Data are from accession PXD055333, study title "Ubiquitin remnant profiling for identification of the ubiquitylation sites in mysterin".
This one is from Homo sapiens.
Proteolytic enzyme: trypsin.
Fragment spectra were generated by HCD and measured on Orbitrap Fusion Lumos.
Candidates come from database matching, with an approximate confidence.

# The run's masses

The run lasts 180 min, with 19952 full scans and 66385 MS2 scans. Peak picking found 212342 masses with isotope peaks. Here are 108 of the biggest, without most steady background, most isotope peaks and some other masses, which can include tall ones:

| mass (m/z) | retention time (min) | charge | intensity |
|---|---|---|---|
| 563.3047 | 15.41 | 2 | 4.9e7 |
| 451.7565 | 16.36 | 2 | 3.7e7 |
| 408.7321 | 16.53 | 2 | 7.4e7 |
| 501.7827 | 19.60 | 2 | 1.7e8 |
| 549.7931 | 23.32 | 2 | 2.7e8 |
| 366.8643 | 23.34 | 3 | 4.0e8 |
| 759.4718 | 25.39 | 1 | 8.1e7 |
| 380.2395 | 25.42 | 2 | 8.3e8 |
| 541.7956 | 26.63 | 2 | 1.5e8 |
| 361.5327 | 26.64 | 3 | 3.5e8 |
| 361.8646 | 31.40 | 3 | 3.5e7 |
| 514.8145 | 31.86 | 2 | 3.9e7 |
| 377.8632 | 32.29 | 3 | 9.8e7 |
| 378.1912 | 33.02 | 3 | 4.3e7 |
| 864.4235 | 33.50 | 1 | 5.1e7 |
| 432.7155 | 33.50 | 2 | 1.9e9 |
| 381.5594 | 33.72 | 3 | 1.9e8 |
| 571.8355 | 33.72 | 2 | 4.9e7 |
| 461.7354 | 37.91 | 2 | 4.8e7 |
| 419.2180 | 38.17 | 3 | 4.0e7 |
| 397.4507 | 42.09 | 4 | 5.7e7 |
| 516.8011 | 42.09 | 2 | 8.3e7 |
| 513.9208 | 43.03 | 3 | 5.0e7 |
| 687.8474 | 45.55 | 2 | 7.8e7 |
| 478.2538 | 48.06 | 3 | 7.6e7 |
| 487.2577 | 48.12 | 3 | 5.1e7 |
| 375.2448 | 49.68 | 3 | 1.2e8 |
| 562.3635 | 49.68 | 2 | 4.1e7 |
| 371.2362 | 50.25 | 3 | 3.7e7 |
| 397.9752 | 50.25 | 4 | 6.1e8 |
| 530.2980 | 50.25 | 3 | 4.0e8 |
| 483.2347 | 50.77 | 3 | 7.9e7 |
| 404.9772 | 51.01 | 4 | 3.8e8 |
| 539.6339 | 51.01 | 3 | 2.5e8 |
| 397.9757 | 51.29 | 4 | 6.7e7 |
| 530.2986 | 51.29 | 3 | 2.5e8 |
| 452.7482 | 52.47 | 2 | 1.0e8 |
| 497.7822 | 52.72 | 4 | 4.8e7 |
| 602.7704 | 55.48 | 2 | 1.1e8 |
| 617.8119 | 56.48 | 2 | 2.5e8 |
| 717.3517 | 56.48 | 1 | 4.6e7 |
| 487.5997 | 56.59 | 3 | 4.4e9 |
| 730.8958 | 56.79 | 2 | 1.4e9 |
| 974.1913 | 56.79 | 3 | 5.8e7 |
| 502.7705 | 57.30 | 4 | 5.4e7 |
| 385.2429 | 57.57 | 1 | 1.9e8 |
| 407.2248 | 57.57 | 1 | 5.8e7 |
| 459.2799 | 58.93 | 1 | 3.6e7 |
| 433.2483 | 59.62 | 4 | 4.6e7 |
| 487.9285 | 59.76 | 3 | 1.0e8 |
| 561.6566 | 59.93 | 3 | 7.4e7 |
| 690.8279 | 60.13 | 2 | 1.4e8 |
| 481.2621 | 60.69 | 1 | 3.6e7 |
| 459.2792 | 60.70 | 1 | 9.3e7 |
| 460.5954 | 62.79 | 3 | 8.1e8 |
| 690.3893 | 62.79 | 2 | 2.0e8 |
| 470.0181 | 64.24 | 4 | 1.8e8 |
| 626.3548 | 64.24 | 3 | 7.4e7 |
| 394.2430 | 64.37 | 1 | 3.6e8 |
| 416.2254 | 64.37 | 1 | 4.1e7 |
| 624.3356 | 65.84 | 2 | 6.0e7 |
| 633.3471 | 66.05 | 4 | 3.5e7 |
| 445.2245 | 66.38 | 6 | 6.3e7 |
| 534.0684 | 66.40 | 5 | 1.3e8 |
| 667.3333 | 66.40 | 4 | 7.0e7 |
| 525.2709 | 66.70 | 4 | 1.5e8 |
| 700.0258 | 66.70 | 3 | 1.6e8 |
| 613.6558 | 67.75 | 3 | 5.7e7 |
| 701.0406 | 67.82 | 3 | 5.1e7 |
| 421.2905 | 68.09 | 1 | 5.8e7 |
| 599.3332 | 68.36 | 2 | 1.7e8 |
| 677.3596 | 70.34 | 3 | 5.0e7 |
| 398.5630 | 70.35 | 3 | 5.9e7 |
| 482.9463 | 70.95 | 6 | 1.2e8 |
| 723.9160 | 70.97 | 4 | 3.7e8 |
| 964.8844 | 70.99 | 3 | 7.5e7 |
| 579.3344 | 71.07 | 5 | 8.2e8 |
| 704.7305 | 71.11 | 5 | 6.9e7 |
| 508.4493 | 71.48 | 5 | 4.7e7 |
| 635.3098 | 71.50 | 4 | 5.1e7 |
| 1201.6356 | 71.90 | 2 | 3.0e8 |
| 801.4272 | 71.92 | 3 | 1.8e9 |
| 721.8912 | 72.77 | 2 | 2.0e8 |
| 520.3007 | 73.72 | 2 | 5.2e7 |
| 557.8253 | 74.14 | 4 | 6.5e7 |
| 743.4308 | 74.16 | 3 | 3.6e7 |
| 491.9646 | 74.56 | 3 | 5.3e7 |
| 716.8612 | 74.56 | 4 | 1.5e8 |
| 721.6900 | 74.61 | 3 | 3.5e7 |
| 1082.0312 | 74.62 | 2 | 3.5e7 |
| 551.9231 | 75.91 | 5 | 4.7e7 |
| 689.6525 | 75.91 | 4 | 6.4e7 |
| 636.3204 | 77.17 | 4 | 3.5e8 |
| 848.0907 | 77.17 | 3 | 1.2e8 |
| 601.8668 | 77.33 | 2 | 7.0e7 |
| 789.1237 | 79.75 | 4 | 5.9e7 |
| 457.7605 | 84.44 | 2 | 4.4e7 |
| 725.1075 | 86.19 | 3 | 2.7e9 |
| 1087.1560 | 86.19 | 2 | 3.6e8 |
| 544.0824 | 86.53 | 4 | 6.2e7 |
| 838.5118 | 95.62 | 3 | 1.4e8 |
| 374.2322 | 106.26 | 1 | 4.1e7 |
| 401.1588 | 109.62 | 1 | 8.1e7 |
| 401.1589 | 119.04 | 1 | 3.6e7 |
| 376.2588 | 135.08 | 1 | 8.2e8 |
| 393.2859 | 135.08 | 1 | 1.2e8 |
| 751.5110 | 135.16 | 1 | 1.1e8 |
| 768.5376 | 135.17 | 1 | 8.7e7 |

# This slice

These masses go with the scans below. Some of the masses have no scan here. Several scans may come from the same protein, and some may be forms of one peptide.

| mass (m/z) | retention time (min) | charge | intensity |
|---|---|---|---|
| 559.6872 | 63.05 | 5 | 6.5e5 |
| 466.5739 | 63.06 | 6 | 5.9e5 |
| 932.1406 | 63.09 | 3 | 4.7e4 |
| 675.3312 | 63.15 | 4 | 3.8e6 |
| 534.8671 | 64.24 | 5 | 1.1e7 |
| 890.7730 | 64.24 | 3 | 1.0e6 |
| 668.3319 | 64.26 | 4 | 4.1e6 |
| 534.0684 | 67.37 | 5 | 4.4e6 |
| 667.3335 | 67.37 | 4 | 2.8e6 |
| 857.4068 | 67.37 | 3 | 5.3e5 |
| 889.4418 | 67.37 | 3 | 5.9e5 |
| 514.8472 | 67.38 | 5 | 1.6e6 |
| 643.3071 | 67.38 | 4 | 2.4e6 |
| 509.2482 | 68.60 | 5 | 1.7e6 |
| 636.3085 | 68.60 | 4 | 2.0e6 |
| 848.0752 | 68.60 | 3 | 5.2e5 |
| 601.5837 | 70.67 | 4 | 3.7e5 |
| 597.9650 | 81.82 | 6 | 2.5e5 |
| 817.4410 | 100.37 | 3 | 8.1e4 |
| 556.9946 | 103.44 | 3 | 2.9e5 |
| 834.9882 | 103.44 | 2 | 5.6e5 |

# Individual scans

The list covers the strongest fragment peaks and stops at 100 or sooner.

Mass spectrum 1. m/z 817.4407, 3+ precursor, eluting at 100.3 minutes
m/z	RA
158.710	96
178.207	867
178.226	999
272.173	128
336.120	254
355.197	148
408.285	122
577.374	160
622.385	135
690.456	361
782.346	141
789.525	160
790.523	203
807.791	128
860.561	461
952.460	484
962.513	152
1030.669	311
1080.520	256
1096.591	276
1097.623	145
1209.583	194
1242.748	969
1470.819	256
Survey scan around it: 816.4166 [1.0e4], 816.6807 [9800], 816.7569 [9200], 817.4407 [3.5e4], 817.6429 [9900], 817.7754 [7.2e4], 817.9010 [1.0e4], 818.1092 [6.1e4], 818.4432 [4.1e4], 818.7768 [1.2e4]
Assignment: YGDFGK[GG]AVQQPDGLAVLGIFLK
Estimated probability: 0.90
What each peak is:
ion	m/z
b(3)	336.120
y(5)	577.374
y(6)	690.456
b(6)	782.346
y(7)	789.525
y(8)	860.561
b(8)	952.460
y(10)	1030.669
b(9)	1080.520
y(12)	1242.748

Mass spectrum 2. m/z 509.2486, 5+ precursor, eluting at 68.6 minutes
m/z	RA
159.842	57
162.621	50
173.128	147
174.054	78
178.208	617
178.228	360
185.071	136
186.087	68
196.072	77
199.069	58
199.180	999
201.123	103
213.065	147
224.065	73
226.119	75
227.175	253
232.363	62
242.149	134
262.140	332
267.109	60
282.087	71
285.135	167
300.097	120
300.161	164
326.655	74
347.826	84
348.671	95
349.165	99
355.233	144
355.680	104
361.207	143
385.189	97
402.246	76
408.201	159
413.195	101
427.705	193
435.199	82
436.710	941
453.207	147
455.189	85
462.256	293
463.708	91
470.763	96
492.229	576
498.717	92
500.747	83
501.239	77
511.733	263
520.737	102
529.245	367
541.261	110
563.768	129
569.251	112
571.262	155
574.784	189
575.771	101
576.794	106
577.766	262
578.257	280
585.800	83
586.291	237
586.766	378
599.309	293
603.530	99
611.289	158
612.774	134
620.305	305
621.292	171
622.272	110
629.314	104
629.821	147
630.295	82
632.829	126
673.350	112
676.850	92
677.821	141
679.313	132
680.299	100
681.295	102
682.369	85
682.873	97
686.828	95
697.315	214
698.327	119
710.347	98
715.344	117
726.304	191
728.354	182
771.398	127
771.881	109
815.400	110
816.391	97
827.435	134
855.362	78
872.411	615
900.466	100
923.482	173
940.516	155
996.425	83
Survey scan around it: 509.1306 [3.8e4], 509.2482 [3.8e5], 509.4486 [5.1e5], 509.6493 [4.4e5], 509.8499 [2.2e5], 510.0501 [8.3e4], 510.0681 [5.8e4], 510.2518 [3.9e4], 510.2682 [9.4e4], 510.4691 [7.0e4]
Assignment: LIQFHFHW[Trp->Kynurenin]GSLDGQGSEHTVDK
Estimated probability: 0.85
What each peak is:
ion	m/z
internal SL-CO	173.128
internal GQ	186.087
a(2)	199.180
internal SL	201.123
b(2)	227.175
internal IQ	242.149
y(2)	262.140
internal EH	267.109
internal FH	285.135
y(5)++	300.161
b(3)	355.233
y(6)-H2O++	355.680
y(3)	361.207
y(7)++	408.201
internal QFH	413.195
y(8)-H2O++	427.705
y(8)++	436.710
internal HTVD	453.207
internal SEHT	455.189
y(4)	462.256
y(9)-NH3++	492.229
y(9)++	500.747
y(10)-NH3++	520.737
y(10)++	529.245
b(9)-H2O++	576.794
y(11)-H2O++	577.766
y(11)-NH3++	578.257
b(9)++	585.800
y(11)++	586.766
y(5)	599.309
b(10)-H2O++	620.305
b(10)++	629.314
b(10)++ 13C	629.821
b(11)-H2O++	676.850
y(13)-H2O++	677.821
y(13)++	686.828
y(6)-H2O	710.347
y(14)++	715.344
y(6)	728.354
b(13)++	771.881
y(7)	815.400
y(8)	872.411
b(7)	923.482

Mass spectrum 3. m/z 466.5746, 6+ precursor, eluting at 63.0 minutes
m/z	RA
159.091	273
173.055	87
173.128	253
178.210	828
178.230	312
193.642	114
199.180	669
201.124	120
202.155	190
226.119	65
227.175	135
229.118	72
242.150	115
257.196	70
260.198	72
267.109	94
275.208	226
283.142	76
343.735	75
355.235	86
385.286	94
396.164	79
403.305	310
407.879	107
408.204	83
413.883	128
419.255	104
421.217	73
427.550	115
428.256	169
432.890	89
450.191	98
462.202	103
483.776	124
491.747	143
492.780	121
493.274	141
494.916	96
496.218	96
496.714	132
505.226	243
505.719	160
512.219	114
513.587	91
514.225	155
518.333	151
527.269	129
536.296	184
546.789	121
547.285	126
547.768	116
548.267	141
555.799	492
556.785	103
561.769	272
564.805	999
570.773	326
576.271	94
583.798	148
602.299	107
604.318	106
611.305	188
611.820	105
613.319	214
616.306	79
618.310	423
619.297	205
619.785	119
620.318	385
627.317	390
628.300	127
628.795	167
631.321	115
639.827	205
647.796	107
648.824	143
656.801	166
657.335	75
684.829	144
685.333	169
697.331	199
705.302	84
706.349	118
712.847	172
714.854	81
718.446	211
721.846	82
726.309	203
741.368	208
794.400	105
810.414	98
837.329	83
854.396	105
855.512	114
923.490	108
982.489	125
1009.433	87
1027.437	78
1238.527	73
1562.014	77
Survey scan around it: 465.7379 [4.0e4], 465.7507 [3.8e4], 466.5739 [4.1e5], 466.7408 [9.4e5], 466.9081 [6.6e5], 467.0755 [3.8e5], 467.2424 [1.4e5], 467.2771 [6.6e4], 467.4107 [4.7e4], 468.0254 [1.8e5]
Against scan 2, this peptide measures about 252.20 Da heavier. Shared peaks include scan 2's b(2), b(3) and b(7).
Assignment: LIQFHFHWGSLDGQGSEHTVDKKK
Estimated probability: 0.99
What each peak is:
ion	m/z
Imm-W	159.091
internal DG	173.055
internal SL-CO	173.128
y(3)-NH3++	193.642
a(2)	199.180
internal SL	201.124
y(3)++	202.155
b(2)	227.175
internal LD	229.118
internal IQ	242.150
y(2)-H2O	257.196
internal EH	267.109
y(2)	275.208
b(3)	355.235
y(3)	403.305
y(7)-H2O++	419.255
y(7)++	428.256
y(8)-H2O++	483.776
y(8)++	492.780
b(13)+++	513.587
y(4)	518.333
y(9)++	536.296
y(10)-H2O++	555.799
y(10)++	564.805
b(9)++	583.798
b(10)-H2O++	618.310
y(11)-NH3++	620.318
b(10)++	627.317
y(12)-NH3++	648.824
y(12)++	657.335
y(13)-NH3++	706.349
y(13)++	714.854
y(6)	718.446
b(12)++	741.368
y(7)	855.512
b(7)	923.490

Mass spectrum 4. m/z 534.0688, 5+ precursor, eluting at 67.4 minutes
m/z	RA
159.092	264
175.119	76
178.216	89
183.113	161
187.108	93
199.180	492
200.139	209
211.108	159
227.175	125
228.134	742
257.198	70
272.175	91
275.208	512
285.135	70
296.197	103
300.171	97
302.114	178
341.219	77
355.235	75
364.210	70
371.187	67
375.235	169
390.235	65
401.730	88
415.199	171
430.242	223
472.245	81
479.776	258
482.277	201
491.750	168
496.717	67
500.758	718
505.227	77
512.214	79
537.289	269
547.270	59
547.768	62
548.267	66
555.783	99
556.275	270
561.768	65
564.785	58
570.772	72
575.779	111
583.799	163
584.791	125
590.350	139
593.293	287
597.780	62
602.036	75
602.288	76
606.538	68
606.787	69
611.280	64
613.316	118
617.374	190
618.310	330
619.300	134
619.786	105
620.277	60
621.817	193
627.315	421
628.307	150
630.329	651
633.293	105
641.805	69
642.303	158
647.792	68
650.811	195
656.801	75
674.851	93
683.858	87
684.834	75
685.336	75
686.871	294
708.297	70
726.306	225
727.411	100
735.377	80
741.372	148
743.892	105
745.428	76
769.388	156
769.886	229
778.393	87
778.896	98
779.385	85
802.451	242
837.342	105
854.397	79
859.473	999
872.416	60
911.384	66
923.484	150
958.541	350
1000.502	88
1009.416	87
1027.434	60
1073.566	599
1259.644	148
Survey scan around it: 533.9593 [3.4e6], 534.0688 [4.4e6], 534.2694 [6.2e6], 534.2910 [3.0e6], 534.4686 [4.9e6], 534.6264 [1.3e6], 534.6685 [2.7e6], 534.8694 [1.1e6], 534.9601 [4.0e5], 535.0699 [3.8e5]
Compared with scan 3, the neutral mass is about 128.10 Da lighter. Shared peaks include scan 3's b(2), b(3), b(7), b(9)++, b(10)++, b(12)++ and y(2). Moved by the same mass, divided by the ion's charge: scan 3's y(4) to 390.235 (y(3) here), y(6) to 590.350 (y(5) here), y(7) to 727.411 (y(6) here), y(7)++ to 364.210 (y(6)++ here), y(9)++ to 472.245 (y(8)++ here).
Assignment: LIQFHFHWGSLDGQGSEHTVDKK
Estimated probability: 0.99
What each peak is:
ion	m/z
Imm-W	159.092
y(3)-NH3++	187.108
a(2)	199.180
b(2)	227.175
y(2)-H2O	257.198
y(2)	275.208
b(3)	355.235
y(6)++	364.210
y(3)	390.235
y(8)++	472.245
y(9)-H2O++	491.750
y(9)++	500.758
y(10)-H2O++	555.783
b(14)+++	556.275
y(10)++	564.785
b(9)++	583.799
y(5)	590.350
y(11)++	593.293
b(10)-H2O++	618.310
b(10)++	627.315
y(12)-H2O++	641.805
y(12)-NH3++	642.303
y(12)++	650.811
b(11)-H2O++	674.851
b(11)++	683.858
y(6)	727.411
b(12)++	741.372
b(13)++	769.886
y(15)++	779.385
y(16)++	872.416
b(7)	923.484
y(9)	1000.502

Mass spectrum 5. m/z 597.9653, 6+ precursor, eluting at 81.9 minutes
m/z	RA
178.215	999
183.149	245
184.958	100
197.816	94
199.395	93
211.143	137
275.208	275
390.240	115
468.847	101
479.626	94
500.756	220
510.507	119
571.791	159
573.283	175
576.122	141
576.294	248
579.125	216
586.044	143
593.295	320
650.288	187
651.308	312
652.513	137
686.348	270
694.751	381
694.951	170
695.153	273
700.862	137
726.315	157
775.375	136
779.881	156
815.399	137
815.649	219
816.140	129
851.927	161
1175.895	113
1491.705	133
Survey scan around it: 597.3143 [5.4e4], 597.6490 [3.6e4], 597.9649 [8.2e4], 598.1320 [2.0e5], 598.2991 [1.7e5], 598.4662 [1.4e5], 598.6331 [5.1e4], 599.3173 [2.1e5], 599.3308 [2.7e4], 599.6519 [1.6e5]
Against scan 4, this peptide measures about 916.44 Da heavier. Shared peaks include that scan's y(2), y(3), y(9)++ and y(11)++.
Assignment: GGPLDGTYRLIQFHFHWGSLDGQGSEHTVDKK
Estimated probability: 0.60
What each peak is:
ion	m/z
y(2)	275.208
y(3)	390.240
y(9)++	500.756
y(11)++	593.295
b(13)-H2O++	700.862
b(15)++	851.927
y(31)+++	1175.895

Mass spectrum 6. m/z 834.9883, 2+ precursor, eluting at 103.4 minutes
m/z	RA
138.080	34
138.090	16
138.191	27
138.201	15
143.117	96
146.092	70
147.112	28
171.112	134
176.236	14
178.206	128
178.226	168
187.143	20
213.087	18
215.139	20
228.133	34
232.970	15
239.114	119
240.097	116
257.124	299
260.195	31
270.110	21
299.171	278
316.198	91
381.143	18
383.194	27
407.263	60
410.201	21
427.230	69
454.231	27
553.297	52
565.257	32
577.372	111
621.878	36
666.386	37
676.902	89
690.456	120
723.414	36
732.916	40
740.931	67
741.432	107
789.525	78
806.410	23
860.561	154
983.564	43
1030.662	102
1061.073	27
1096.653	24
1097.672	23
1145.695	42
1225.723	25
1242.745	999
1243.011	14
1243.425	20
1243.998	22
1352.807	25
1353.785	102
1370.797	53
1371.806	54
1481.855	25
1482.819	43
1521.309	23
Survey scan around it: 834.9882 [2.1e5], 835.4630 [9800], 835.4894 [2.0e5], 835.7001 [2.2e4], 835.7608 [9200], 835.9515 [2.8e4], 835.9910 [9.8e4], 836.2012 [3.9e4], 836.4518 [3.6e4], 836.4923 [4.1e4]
Against scan 1, the neutral mass is about 781.34 Da lighter. Shared peaks include scan 1's y(5), y(6), y(7), y(8), y(10) and y(12).
Assignment: AVQQPDGLAVLGIFLK
Estimated probability: 0.99
What each peak is:
ion	m/z
a(2)	143.117
y(1)	147.112
b(2)	171.112
internal PD	213.087
internal VQ	228.133
internal QQ	257.124
y(2)	260.195
internal PDG	270.110
b(3)	299.171
internal PDGL	383.194
y(3)	407.263
b(4)-NH3	410.201
b(4)	427.230
internal PDGLA	454.231
internal PDGLAV	553.297
y(5)	577.372
y(12)++	621.878
y(13)-H2O++	676.902
y(6)	690.456
y(14)-H2O++	740.931
y(14)-NH3++	741.432
y(7)	789.525
y(8)	860.561
y(10)	1030.662
y(11)	1145.695
y(12)-NH3	1225.723
y(12)	1242.745
y(13)-H2O	1352.807
y(13)-NH3	1353.785
y(13)	1370.797
y(13) 13C	1371.806
y(14)-NH3	1481.855

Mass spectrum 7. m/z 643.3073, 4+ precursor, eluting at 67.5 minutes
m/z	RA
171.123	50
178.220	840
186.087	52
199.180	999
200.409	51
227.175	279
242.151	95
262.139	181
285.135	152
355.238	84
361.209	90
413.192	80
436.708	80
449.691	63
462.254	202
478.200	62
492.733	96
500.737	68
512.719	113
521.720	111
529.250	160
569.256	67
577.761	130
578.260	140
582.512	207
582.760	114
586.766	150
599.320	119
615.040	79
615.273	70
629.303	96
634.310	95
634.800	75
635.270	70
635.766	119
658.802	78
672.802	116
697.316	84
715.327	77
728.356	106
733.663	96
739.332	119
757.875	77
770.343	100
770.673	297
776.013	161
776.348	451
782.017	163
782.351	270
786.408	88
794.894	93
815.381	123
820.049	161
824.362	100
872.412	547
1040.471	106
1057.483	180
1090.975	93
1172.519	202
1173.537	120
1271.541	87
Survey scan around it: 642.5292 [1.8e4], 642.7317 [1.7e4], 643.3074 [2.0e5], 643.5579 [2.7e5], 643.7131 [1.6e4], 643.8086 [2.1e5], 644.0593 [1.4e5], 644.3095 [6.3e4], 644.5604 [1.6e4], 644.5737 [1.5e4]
Relative to scan 2, this peptide measures about 27.99 Da heavier. The peaks in common include scan 2's y(6), y(7), y(8), y(8)++, y(9)++, y(10)++, y(11)++ and y(14)++.
Assignment: LIQFHFHW[Dioxidation]GSLDGQGSEHTVDK
Estimated probability: 0.85
What each peak is:
ion	m/z
internal GQ	186.087
a(2)	199.180
b(2)	227.175
internal IQ	242.151
y(2)	262.139
internal FH	285.135
b(3)	355.238
y(3)	361.209
internal QFH	413.192
y(8)++	436.708
y(4)	462.254
y(9)++	500.737
y(10)++	529.250
y(11)-H2O++	577.761
y(11)-H2O++ 13C	578.260
y(11)++	586.766
y(5)	599.320
b(10)-H2O++	634.310
b(10)-NH3++	634.800
y(14)++	715.327
y(6)	728.356
y(19)+++	739.332
y(20)+++	782.017
y(20)+++ 13C	782.351
y(7)	815.381
y(15)++	824.362
y(8)	872.412
y(10)-NH3	1040.471
y(10)	1057.483
y(11)	1172.519

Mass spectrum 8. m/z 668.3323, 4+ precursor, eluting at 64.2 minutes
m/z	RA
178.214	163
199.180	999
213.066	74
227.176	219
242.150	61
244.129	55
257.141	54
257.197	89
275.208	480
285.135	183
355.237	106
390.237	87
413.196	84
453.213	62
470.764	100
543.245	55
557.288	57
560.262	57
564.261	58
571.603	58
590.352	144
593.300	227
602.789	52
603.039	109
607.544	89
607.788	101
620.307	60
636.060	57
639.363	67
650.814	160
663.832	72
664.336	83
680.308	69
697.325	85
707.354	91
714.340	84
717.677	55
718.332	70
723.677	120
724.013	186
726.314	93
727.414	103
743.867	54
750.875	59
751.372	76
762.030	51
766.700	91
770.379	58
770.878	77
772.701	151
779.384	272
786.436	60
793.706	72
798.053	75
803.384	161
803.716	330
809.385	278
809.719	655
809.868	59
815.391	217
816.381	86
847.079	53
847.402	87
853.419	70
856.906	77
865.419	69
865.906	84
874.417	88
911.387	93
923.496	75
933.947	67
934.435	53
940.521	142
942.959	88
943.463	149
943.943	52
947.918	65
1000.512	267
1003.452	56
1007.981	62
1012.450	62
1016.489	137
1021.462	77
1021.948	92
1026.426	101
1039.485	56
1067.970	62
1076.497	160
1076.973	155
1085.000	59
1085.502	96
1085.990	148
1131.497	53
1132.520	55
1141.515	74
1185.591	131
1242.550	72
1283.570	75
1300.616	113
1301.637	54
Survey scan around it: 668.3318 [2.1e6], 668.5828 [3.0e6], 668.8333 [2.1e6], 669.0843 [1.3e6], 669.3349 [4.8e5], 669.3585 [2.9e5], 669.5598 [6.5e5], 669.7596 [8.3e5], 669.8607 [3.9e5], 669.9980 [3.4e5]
Relative to scan 4, this peptide measures about 3.99 Da heavier. The peaks in common include that scan's y(2), y(3), y(5), y(6), y(9), y(11)++, y(12)++ and y(15)++. Moved by the same mass, divided by the ion's charge: that scan's y(16)++ to 874.417.
Assignment: LIQFHFHW[Trp->Kynurenin]GSLDGQGSEHTVDKK
Estimated probability: 0.90
What each peak is:
ion	m/z
a(2)	199.180
b(2)	227.176
internal IQ	242.150
internal DK	244.129
internal FH-CO	257.141
y(2)-H2O	257.197
y(2)	275.208
internal FH	285.135
b(3)	355.237
y(3)	390.237
internal QFH	413.196
internal HTVD	453.213
b(8)++	557.288
internal QFHF	560.262
y(5)	590.352
y(11)++	593.300
b(10)-H2O++	620.307
b(5)	639.363
y(12)++	650.814
prec-H2O++++	663.832
y(13)++	707.354
y(19)+++	723.677
y(19)+++ 13C	724.013
y(6)	727.414
y(14)++	750.875
y(14)++ 13C	751.372
y(15)-H2O++	770.379
y(15)-NH3++	770.878
y(20)+++	772.701
y(15)++	779.384
b(6)	786.436
y(21)+++	815.391
y(16)-H2O++	865.419
y(16)-NH3++	865.906
y(16)++	874.417
b(7)	923.496
y(17)-H2O++	933.947
y(17)-NH3++	934.435
y(17)++	942.959
y(17)++ 13C	943.463
y(9)	1000.512
y(18)-NH3++	1007.981
y(18)++	1016.489
y(19)-NH3++	1076.497
y(19)++	1085.000
y(19)++ 13C	1085.502
b(20)-NH3++	1132.520
y(11)	1185.591
y(12)-NH3	1283.570
y(12)	1300.616

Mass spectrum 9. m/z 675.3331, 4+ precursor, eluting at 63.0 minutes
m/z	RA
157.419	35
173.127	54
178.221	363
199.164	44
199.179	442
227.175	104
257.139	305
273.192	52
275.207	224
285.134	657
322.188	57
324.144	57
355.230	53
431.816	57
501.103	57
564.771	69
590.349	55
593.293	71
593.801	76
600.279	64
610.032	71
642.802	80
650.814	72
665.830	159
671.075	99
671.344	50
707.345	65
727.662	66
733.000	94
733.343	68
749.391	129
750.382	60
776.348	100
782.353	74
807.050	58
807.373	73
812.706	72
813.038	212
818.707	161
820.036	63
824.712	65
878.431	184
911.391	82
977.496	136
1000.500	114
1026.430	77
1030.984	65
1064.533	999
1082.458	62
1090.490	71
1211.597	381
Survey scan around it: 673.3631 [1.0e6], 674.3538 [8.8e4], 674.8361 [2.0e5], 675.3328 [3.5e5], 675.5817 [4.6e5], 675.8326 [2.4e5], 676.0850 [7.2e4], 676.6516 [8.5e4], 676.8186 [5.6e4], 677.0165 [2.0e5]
Assignment: LIQFHFHW[Dioxidation]GSLDGQGSEHTVDKK
Estimated probability: 0.30
What each peak is:
ion	m/z
a(2)	199.179
b(2)	227.175
y(2)	275.207
b(3)	355.230
y(5)	590.349
y(11)++	593.293
y(11)++ 13C	593.801
y(12)++	650.814
prec-NH3++++	671.075
y(13)++	707.345
y(19)+++	733.000
y(21)+++	824.712
y(9)	1000.500
y(19)-NH3++	1090.490

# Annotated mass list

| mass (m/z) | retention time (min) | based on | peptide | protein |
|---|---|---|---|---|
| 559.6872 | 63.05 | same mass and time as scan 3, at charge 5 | LIQFHFHWGSLDGQGSEHTVDKKK | CA2 |
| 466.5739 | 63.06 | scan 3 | LIQFHFHWGSLDGQGSEHTVDKKK | CA2 |
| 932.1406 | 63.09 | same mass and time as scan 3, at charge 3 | LIQFHFHWGSLDGQGSEHTVDKKK | CA2 |
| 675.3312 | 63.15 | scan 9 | LIQFHFHW[Dioxidation]GSLDGQGSEHTVDKK (only a guess) | CA2, if the peptide is right |
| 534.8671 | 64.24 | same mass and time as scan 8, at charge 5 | LIQFHFHW[Trp->Kynurenin]GSLDGQGSEHTVDKK | CA2 |
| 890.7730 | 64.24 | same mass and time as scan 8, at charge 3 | LIQFHFHW[Trp->Kynurenin]GSLDGQGSEHTVDKK | CA2 |
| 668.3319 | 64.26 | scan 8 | LIQFHFHW[Trp->Kynurenin]GSLDGQGSEHTVDKK | CA2 |
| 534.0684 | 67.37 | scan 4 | LIQFHFHWGSLDGQGSEHTVDKK | CA2 |
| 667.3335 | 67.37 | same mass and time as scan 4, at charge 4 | LIQFHFHWGSLDGQGSEHTVDKK | CA2 |
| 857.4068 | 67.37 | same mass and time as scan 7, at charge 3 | LIQFHFHW[Dioxidation]GSLDGQGSEHTVDK | CA2 |
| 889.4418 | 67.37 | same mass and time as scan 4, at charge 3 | LIQFHFHWGSLDGQGSEHTVDKK | CA2 |
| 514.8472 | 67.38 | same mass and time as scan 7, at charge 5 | LIQFHFHW[Dioxidation]GSLDGQGSEHTVDK | CA2 |
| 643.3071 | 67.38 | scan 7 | LIQFHFHW[Dioxidation]GSLDGQGSEHTVDK | CA2 |
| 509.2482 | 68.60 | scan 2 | LIQFHFHW[Trp->Kynurenin]GSLDGQGSEHTVDK | CA2 |
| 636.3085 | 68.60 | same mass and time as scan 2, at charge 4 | LIQFHFHW[Trp->Kynurenin]GSLDGQGSEHTVDK | CA2 |
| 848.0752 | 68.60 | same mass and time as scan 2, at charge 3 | LIQFHFHW[Trp->Kynurenin]GSLDGQGSEHTVDK | CA2 |
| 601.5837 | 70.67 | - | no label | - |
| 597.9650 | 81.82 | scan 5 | GGPLDGTYRLIQFHFHWGSLDGQGSEHTVDKK (uncertain) | CA2, if the peptide is right |
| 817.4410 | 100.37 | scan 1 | YGDFGK[GG]AVQQPDGLAVLGIFLK | CA2 |
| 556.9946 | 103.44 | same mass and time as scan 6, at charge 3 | AVQQPDGLAVLGIFLK | CA2 |
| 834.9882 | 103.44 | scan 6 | AVQQPDGLAVLGIFLK | CA2 |

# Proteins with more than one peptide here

- Scans 1, 2, 3, 4, 6, 7 and 8: 5 peptides of Carbonic anhydrase 2 (CA2, P00918). These scans cover residues 90-113 and 127-148 of its 260 residues. Scans 5 and 9 may belong here too.